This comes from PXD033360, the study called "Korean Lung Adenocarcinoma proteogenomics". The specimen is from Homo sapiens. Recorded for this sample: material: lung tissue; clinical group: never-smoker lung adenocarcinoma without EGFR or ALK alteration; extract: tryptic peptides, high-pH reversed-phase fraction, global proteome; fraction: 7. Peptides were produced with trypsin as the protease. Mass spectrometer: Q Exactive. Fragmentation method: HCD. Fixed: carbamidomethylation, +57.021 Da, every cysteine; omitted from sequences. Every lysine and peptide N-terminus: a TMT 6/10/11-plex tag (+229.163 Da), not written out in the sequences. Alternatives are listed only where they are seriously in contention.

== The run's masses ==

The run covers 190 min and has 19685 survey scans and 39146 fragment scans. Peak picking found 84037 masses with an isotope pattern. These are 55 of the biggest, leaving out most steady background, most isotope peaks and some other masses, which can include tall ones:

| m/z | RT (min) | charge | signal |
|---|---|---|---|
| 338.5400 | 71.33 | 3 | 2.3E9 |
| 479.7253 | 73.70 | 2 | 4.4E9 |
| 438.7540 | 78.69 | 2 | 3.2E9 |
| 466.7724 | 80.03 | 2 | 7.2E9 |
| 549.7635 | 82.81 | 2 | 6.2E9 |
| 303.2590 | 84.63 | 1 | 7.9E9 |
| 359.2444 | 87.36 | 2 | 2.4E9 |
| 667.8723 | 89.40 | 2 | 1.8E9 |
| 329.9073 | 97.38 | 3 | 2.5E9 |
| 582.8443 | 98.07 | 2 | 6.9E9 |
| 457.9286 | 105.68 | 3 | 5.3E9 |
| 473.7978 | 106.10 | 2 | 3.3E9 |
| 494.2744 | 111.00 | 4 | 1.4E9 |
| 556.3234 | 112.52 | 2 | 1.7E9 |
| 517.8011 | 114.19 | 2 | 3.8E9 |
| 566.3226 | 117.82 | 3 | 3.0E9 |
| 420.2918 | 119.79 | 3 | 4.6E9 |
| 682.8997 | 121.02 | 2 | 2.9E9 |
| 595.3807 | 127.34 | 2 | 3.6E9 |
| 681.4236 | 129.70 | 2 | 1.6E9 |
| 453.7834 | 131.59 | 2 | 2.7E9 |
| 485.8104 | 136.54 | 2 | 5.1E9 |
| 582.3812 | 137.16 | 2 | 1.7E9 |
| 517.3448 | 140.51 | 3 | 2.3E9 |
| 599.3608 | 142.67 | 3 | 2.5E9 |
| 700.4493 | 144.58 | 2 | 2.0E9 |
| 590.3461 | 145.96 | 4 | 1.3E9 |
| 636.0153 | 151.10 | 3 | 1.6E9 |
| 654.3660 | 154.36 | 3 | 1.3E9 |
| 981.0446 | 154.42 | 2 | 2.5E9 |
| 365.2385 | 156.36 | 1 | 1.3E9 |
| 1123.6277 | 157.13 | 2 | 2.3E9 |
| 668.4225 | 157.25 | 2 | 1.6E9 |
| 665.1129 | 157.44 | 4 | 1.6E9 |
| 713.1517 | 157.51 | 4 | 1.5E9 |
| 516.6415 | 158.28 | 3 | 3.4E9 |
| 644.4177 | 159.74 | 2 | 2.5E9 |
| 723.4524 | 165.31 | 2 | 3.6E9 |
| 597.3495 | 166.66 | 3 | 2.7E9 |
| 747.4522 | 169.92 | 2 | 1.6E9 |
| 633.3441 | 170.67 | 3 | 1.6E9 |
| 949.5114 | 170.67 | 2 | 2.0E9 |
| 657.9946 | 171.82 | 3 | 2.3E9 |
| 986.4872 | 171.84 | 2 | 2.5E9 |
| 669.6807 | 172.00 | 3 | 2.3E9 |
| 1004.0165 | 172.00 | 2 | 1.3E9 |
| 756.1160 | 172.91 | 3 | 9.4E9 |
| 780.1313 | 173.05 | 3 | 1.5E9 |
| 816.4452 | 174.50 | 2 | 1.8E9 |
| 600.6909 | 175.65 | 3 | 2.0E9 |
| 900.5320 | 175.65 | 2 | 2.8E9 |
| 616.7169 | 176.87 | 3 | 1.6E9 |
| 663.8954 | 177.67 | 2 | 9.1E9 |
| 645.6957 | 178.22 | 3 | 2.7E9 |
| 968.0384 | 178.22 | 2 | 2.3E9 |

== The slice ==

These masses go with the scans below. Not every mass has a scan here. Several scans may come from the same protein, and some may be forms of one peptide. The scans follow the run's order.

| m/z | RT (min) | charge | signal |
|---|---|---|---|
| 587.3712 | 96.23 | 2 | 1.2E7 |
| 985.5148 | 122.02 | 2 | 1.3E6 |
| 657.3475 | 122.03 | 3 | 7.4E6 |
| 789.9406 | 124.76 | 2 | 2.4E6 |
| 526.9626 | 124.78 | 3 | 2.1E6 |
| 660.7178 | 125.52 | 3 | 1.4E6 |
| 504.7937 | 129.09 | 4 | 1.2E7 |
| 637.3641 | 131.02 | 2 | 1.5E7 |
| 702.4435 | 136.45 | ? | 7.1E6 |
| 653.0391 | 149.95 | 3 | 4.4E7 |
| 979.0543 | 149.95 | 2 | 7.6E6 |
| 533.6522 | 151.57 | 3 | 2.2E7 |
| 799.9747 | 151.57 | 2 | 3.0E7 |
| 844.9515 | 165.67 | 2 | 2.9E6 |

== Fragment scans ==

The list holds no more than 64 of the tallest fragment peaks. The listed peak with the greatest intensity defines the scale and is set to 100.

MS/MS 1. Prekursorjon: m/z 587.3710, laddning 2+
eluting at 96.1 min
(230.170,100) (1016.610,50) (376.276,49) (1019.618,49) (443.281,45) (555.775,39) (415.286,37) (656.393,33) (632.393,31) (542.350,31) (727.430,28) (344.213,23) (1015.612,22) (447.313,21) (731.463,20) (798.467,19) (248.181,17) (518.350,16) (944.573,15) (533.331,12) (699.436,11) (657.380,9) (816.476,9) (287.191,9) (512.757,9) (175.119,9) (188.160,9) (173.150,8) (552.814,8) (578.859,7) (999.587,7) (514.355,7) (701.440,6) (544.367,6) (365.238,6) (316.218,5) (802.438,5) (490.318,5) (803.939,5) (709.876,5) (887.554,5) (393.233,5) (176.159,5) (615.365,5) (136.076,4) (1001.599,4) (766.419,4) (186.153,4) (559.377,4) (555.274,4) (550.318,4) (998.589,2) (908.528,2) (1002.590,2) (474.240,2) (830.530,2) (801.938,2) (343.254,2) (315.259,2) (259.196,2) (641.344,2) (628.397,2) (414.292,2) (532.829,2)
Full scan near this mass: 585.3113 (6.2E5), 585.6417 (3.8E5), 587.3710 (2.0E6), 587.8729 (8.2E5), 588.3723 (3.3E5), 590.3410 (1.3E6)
Best hit: GGVVNAAK
Probability: 99%
Lower-ranked matches: none in contention
Source protein: U2 snRNP-associated SURP motif-containing protein (U2SURP, O15042)
Interpreted peaks: intact tag (230.170) | y1 (376.276) | b3 (443.281) | a3 (415.286) | b5 (656.393) | y4 (632.393) | b4 (542.350) | b6 (727.430) | b2 (344.213) | y2 (447.313) | y5 (731.463) | b7 (798.467) | y3 (518.350) | a6 (699.436) | b1 (287.191) | precursor-NH3 2+ (578.859) | a4 (514.355) | a2 (316.218) | y7 (887.554) | y4-NH3 (615.365) | y6 (830.530) | a1 (259.196) | a5 (628.397)

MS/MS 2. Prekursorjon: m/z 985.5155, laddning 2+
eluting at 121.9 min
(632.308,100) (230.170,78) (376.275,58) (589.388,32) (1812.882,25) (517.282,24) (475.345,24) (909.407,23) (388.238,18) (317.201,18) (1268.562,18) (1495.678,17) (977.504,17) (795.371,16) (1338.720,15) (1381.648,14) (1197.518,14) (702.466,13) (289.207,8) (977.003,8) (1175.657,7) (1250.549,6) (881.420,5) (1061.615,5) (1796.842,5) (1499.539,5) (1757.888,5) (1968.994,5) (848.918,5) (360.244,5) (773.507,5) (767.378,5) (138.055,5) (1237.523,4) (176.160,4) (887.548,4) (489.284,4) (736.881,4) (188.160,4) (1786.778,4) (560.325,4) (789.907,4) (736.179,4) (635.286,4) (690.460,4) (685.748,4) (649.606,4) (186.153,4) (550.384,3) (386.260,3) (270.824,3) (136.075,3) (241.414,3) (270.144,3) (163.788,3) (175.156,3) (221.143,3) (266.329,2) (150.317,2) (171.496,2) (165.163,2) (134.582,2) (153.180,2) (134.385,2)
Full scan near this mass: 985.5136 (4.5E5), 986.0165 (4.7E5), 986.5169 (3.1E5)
Best hit: SAEDYNSSNALNVK
Probability: 99%
Lower-ranked matches: none in contention
Source protein: Serine/threonine-protein kinase PAK 1 (PAK1, Q13153)
Interpreted peaks: b4 (632.308) | intact tag (230.170) | y1 (376.275) | y3 (589.388) | b3 (517.282) | y2 (475.345) | b6 (909.407) | b2 (388.238) | b1 (317.201) | b10 (1268.562) | b12 (1495.678) | precursor-NH3 2+ iso1 (977.504) | b5 (795.371) | y10 (1338.720) | b11 (1381.648) | b9 (1197.518) | y4 (702.466) | a1 (289.207) | precursor-NH3 2+ (977.003) | y9 (1175.657) | b10-H2O (1250.549) | a6 (881.420) | y8 (1061.615) | a2 (360.244) | y5 (773.507) | a5 (767.378) | y6 (887.548) | a3 (489.284) | imm Y (136.075)

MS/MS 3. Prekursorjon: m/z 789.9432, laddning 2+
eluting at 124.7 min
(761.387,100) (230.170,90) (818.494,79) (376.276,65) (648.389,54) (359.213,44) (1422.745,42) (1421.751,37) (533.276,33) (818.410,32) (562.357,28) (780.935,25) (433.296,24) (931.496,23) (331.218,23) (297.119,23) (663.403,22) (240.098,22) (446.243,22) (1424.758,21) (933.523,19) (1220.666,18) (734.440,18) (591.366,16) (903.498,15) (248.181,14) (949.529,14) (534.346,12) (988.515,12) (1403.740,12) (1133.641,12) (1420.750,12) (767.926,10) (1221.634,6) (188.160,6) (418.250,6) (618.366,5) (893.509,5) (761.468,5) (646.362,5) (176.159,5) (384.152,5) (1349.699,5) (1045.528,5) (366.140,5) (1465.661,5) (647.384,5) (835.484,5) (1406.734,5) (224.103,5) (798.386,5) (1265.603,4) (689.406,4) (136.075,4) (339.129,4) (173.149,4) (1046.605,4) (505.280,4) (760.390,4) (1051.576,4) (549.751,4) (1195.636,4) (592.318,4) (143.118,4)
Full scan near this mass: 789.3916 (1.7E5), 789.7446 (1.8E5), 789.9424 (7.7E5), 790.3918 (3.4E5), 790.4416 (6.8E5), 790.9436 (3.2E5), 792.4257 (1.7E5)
Best hit: ESSLDGLGGTGK
Probability: 99%
Lower-ranked matches: none in contention
Source protein: RelA-associated inhibitor (PPP1R13L, Q8WUF5)
Interpreted peaks: b5 (761.387) | intact tag (230.170) | y7 (818.494) | y1 (376.276) | y5 (648.389) | b1 (359.213) | b3 (533.276) | b6 (818.410) | precursor-H2O 2+ (780.935) | y2 (433.296) | b7 (931.496) | a1 (331.218) | b2 (446.243) | y8 (933.523) | y11 (1220.666) | y4 (591.366) | a7 (903.498) | y3 (534.346) | b8 (988.515) | y10 (1133.641) | a2 (418.250) | a4 (618.366) | y6 (761.468) | b4 (646.362) | b9 (1045.528) | y9 (1046.605) | a3 (505.280)

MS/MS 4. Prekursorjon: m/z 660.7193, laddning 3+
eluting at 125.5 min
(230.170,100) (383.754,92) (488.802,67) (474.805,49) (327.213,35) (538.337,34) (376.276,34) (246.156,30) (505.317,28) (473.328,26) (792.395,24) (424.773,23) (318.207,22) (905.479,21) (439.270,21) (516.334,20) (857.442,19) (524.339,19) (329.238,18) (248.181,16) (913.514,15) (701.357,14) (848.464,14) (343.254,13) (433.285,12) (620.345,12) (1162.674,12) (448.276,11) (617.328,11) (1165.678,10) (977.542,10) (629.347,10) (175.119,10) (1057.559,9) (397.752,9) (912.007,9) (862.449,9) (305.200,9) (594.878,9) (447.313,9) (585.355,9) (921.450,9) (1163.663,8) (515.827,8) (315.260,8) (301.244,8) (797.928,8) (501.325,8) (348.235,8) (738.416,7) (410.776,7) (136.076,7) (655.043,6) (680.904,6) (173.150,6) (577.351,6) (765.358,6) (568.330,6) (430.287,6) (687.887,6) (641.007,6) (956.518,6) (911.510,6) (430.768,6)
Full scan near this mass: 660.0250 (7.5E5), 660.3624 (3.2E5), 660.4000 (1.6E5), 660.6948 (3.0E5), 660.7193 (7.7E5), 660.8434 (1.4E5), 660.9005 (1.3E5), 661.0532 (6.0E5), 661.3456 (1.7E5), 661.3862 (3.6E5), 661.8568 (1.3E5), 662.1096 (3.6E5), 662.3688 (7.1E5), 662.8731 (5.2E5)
Best hit: KFNQVLGDDEK
Probability: 99%
Lower-ranked matches: none in contention
Source protein: Sister chromatid cohesion protein PDS5 homolog A (PDS5A, Q29RF7)
Interpreted peaks: intact tag (230.170) | b4 2+ (488.802) | b5 2+ (538.337) | y1 (376.276) | y2 (505.317) | y5 (792.395) | b3 2+ (424.773) | y6 (905.479) | y3 (620.345) | b6 2+ (594.878) | b9 2+ (738.416) | precursor-NH3 3+ (655.043) | b8 2+ (680.904)

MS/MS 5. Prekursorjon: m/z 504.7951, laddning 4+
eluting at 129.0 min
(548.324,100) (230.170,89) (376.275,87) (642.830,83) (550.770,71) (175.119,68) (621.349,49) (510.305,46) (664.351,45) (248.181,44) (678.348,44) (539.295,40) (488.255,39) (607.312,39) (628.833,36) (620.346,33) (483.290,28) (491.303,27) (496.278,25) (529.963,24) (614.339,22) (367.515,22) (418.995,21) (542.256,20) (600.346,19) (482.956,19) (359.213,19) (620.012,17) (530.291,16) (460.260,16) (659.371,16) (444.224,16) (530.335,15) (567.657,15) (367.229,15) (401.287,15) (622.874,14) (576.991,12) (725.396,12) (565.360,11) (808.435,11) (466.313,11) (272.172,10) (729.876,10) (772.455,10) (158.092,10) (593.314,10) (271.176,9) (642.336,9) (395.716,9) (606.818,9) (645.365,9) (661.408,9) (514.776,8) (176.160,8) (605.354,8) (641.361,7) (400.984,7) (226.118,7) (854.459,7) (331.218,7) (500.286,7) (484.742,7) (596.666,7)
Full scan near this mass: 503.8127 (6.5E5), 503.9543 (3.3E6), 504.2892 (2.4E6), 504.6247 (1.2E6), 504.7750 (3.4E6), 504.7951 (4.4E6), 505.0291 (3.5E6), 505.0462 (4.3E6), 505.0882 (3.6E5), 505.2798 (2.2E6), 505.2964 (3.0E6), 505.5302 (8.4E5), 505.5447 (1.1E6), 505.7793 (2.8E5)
Best hit: EEQRDKLEEILR
Probability: 99%
Lower-ranked matches: none in contention
Source protein: U2 snRNP-associated SURP motif-containing protein (U2SURP, O15042)
Interpreted peaks: intact tag (230.170) | y1 (175.119) | y10 3+ (510.305) | b9 3+ (539.295) | b2 (488.255) | b8 3+ (496.278) | b6-NH3 2+ (614.339) | b1 (359.213) | a2 (460.260) | y5 (659.371) | b5 2+ (444.224) | y4 (530.335) | y3 (401.287) | y8 2+ (622.874) | b10 3+ (576.991) | y7 2+ (565.360) | b9 2+ (808.435) | y6 (772.455) | y1-NH3 (158.092) | y2-NH3 (271.176) | y5-H2O (641.361) | a1 (331.218) | precursor-H2O 4+ (500.286)

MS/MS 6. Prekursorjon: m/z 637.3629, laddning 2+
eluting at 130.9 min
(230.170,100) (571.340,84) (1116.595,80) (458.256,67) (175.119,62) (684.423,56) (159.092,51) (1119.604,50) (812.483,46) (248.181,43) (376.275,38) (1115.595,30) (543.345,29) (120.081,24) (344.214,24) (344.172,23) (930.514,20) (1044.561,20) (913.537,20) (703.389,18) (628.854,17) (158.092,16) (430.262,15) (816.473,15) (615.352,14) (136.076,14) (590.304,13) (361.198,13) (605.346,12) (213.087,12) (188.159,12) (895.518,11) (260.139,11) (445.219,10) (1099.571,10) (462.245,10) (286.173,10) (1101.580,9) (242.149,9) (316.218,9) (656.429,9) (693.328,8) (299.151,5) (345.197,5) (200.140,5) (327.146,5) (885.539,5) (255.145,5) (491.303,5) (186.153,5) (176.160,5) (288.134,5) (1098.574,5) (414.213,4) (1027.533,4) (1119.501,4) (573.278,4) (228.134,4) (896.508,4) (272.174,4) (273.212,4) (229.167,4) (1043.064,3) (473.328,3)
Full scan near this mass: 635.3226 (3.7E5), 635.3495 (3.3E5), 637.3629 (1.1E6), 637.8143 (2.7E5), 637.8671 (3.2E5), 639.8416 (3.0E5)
Best hit: NNIIQTWR
Probability: 99%
Lower-ranked matches: none in contention
Source protein: Glycine--tRNA ligase (GARS1, P41250)
Interpreted peaks: intact tag (230.170) | b3 (571.340) | b2 (458.256) | y1 (175.119) | b4 (684.423) | imm W (159.092) | b5 (812.483) | a3 (543.345) | b1 (344.214) | y2-NH3 (344.172) | y7 (930.514) | b6 (913.537) | y5 (703.389) | precursor-NH3 2+ (628.854) | y1-NH3 (158.092) | a2 (430.262) | y6 (816.473) | y4 (590.304) | y2 (361.198) | b6-H2O (895.518) | TW-CO internal (260.139) | y3-NH3 (445.219) | y3 (462.245) | IQ internal (242.149) | a1 (316.218) | a4 (656.429) | NI-CO internal (200.140) | a6 (885.539) | TW internal (288.134) | y4-NH3 (573.278) | NI internal (228.134) | b6-NH3 (896.508)

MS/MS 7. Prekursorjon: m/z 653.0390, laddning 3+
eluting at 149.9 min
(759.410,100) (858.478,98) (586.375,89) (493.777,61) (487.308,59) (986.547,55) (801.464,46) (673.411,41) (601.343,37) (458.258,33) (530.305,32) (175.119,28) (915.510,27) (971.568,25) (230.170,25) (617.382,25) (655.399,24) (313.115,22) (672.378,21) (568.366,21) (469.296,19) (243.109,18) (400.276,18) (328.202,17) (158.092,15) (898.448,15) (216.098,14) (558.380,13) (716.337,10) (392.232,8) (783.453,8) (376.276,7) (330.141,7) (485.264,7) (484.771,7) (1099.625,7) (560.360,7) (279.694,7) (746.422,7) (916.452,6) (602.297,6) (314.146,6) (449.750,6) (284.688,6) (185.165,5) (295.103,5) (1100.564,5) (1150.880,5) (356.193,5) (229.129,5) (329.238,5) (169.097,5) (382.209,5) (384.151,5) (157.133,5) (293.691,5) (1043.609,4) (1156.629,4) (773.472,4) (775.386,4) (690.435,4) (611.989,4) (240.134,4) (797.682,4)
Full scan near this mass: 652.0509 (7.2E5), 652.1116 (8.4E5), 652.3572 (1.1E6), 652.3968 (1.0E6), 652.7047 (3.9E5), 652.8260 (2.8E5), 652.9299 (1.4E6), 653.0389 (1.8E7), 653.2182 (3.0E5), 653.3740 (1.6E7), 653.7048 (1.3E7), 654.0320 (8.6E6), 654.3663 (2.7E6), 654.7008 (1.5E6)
Best hit: VASVSQNAIVSAAGNIAR
Probability: 99%
Lower-ranked matches: none in contention
Source protein: Nuclear pore complex protein Nup155 (NUP155, O75694)
Interpreted peaks: y8 (759.410) | y9 (858.478) | b4 (586.375) | b3 (487.308) | b8 (986.547) | b6 (801.464) | b5 (673.411) | y6 (601.343) | y5 (530.305) | y1 (175.119) | b7 (915.510) | y10 (971.568) | intact tag (230.170) | b5-H2O (655.399) | y7 (672.378) | b4-H2O (568.366) | b3-H2O (469.296) | QN internal (243.109) | b2 (400.276) | y1-NH3 (158.092) | SQ internal (216.098) | a4 (558.380) | b6-H2O (783.453) | SQN internal (330.141) | b9 (1099.625) | QNA internal (314.146) | AGNI internal (356.193) | y2-NH3 (229.129) | b1 (329.238) | a6 (773.472)
Likely interfering peptide: DAGEGGLSLAIEGPSK (3+), giving y1 (376.276) | y3 (560.360) | b4 (602.297) | y4 (617.382) | b6 (716.337) | y5 (746.422) | b8 (916.452)

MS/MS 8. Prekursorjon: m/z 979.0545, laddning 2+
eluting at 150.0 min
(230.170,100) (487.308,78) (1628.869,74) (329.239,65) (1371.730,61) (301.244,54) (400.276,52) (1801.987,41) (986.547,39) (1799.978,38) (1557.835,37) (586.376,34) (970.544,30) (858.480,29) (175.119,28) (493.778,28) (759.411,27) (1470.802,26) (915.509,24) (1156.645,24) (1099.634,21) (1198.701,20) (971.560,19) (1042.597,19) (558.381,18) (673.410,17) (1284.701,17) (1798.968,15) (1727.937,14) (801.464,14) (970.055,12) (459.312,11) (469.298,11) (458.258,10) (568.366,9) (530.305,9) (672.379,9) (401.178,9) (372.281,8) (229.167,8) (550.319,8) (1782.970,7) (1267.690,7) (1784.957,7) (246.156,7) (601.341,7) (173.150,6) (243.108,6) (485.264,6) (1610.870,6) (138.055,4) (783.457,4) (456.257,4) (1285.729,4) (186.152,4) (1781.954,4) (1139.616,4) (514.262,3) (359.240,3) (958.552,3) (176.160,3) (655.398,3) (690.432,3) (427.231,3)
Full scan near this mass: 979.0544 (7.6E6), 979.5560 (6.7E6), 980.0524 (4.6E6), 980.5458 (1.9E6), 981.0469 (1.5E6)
The same neutral mass as scan 7, at another charge and at about the same time. The peaks in common include that scan's b9, y1, y5, y6, y7, y8, y9 and y10.
Best hit: VASVSQNAIVSAAGNIAR
Probability: 99%
Lower-ranked matches: none in contention
Source protein: Nuclear pore complex protein Nup155 (NUP155, O75694)
Interpreted peaks: intact tag (230.170) | b3 (487.308) | y17 (1628.869) | b1 (329.239) | y14 (1371.730) | a1 (301.244) | b2 (400.276) | b8 (986.547) | y16 (1557.835) | b4 (586.376) | precursor-NH3 2+ (970.544) | y9 (858.480) | y1 (175.119) | y8 (759.411) | y15 (1470.802) | b7 (915.509) | y12 (1156.645) | b9 (1099.634) | b10 (1198.701) | y10 (971.560) | y11 (1042.597) | a4 (558.381) | b5 (673.410) | y13 (1284.701) | b6 (801.464) | precursor-H2O 2+ (970.055) | a3 (459.312) | b3-H2O (469.298) | b4-H2O (568.366) | y5 (530.305) | y7 (672.379) | SQNA internal (401.178) | a2 (372.281) | y2 (246.156) | y6 (601.341) | QN internal (243.108) | y17-H2O (1610.870) | b6-H2O (783.457) | y4-NH3 (456.257) | b11 (1285.729) | y12-NH3 (1139.616) | y3 (359.240) | a8 (958.552) | b5-H2O (655.398) | QNAI internal (427.231)

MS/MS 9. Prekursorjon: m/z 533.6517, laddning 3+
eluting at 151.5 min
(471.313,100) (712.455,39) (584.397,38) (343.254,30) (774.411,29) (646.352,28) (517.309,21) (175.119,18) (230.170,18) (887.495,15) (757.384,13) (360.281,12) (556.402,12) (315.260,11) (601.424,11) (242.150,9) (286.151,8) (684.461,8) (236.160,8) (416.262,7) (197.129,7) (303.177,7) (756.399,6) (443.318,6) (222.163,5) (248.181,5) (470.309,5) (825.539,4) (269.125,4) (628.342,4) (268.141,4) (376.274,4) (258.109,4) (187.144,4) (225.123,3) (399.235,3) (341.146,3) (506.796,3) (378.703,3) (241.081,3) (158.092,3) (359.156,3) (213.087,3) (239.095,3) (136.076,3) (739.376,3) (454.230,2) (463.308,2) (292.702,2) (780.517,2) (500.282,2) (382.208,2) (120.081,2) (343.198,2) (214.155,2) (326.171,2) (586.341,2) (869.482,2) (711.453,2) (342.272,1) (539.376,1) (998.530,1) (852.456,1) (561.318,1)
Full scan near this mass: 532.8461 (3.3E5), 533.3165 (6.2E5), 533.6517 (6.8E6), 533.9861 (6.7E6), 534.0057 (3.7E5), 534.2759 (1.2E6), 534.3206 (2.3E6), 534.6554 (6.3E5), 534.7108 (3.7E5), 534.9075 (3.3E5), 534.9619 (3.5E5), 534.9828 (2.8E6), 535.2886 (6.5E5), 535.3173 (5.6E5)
Best hit: IQLQIQETLQR
Probability: 99%
Lower-ranked matches: none in contention
Source protein: Nuclear pore complex protein Nup155 (NUP155, O75694)
Interpreted peaks: b2 (471.313) | b4 (712.455) | b3 (584.397) | b1 (343.254) | y6 (774.411) | y5 (646.352) | y4 (517.309) | y1 (175.119) | intact tag (230.170) | y7 (887.495) | y6-NH3 (757.384) | a3 (556.402) | a1 (315.260) | QL internal (242.150) | y2-NH3 (286.151) | a4 (684.461) | y3 (416.262) | y2 (303.177) | y6-H2O (756.399) | a2 (443.318) | b5 (825.539) | y5-H2O (628.342) | QE internal (258.109) | y3-NH3 (399.235) | QET-H2O internal (341.146) | y6-H2O 2+ (378.703) | y1-NH3 (158.092) | QET internal (359.156) | y4-NH3 (500.282) | TLQ internal (343.198) | QL-CO internal (214.155) | y7-H2O (869.482) | y8-NH3 (998.530)

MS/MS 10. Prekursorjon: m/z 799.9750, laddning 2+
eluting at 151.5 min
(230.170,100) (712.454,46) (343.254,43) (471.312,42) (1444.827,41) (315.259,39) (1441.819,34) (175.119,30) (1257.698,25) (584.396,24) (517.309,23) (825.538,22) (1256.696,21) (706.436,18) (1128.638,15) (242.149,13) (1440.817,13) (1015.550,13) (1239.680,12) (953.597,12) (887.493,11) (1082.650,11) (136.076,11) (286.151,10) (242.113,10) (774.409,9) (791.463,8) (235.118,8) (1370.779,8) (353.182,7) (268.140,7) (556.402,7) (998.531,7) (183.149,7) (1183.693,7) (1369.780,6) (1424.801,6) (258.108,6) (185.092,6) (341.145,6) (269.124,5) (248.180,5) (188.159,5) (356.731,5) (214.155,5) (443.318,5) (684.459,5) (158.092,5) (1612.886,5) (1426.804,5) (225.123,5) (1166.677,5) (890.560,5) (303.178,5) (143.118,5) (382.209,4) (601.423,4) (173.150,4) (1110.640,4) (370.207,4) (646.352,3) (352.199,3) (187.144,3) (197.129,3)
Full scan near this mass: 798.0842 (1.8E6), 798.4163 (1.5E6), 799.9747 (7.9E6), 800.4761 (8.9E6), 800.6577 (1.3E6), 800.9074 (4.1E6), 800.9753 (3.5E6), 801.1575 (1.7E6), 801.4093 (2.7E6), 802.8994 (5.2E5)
The same neutral mass as scan 9, at another charge and at about the same time. Recurring here: that scan's b4, b5, y1, y2, y4, y5, y6 and y7.
Best hit: IQLQIQETLQR
Probability: 99%
Lower-ranked matches: none in contention
Source protein: Nuclear pore complex protein Nup155 (NUP155, O75694)
Interpreted peaks: intact tag (230.170) | b4 (712.454) | b1 (343.254) | b2 (471.312) | a1 (315.259) | y1 (175.119) | y10 iso1 (1257.698) | b3 (584.396) | y4 (517.309) | b5 (825.538) | y10 (1256.696) | y9 (1128.638) | QL internal (242.149) | y8 (1015.550) | b6 (953.597) | y7 (887.493) | y2-NH3 (286.151) | y6 (774.409) | precursor-NH3 2+ (791.463) | a3 (556.402) | y8-NH3 (998.531) | b8 (1183.693) | QE internal (258.108) | QL-CO internal (214.155) | a2 (443.318) | a4 (684.459) | y1-NH3 (158.092) | y2 (303.178) | QLQ internal (370.207) | y5 (646.352)

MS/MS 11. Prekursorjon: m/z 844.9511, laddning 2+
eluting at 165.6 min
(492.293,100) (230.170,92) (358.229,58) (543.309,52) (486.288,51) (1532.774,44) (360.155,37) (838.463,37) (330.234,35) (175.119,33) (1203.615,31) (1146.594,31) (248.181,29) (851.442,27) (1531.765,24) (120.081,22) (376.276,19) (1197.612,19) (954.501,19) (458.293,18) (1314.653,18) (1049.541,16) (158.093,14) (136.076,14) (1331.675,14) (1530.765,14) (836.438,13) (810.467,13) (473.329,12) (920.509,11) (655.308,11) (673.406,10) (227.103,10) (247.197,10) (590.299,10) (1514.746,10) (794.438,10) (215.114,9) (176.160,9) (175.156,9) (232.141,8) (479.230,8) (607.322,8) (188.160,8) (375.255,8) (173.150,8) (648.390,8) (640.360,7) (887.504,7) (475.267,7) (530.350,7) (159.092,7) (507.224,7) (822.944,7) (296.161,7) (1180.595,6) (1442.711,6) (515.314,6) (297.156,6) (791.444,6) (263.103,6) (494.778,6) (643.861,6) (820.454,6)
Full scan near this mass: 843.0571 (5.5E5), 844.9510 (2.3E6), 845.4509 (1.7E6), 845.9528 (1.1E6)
Best hit: QQGPPTPFDFLGR
Probability: 99%
Lower-ranked matches: none in contention
Source protein: RelA-associated inhibitor (PPP1R13L, Q8WUF5)
Interpreted peaks: y4 (492.293) | intact tag (230.170) | b1 (358.229) | b3 (543.309) | b2 (486.288) | PFD internal (360.155) | b6 (838.463) | a1 (330.234) | y1 (175.119) | y11 (1203.615) | y10 (1146.594) | y7 (851.442) | imm F (120.081) | b9 (1197.612) | a2 (458.293) | y12-NH3 (1314.653) | y9 (1049.541) | y1-NH3 (158.093) | y12 (1331.675) | precursor-NH3 2+ (836.438) | a6 (810.467) | PPTPFD internal (655.308) | y5-NH3 (590.299) | y2-NH3 (215.114) | y2 (232.141) | y5 (607.322) | b4 (640.360) | y4-NH3 (475.267) | PFDF internal (507.224) | PPT internal (296.161) | b9-NH3 (1180.595) | a3 (515.314) | FD internal (263.103) | b6-H2O (820.454)

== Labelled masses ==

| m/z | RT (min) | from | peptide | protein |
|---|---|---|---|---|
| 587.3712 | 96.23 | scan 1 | GGVVNAAK | U2SURP |
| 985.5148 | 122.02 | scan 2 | SAEDYNSSNALNVK | PAK1 |
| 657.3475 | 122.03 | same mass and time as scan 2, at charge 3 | SAEDYNSSNALNVK | PAK1 |
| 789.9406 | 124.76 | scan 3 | ESSLDGLGGTGK | PPP1R13L |
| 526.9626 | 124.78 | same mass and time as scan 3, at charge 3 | ESSLDGLGGTGK | PPP1R13L |
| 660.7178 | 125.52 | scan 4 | KFNQVLGDDEK | PDS5A |
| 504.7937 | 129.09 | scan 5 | EEQRDKLEEILR | U2SURP |
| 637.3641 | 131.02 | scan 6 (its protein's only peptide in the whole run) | NNIIQTWR | GARS1 (rests on one peptide) |
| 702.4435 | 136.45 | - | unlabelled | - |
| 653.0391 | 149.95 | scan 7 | VASVSQNAIVSAAGNIAR | NUP155 |
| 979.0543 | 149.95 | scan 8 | VASVSQNAIVSAAGNIAR | NUP155 |
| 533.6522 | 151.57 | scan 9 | IQLQIQETLQR | NUP155 |
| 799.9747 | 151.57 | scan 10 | IQLQIQETLQR | NUP155 |
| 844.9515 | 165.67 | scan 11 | QQGPPTPFDFLGR | PPP1R13L |

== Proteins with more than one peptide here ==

- Scans 1 and 5: 2 peptides of U2 snRNP-associated SURP motif-containing protein (U2SURP, O15042). These scans cover residues 138-145 and 536-547 of its 1029 residues.
- Scans 3 and 11: 2 peptides of RelA-associated inhibitor (PPP1R13L, Q8WUF5). These scans cover residues 168-180 and 290-301 of its 828 residues.
- Scans 7, 8, 9 and 10: 2 peptides of Nuclear pore complex protein Nup155 (NUP155, O75694). These scans cover residues 315-332 and 1153-1163 of its 1391 residues.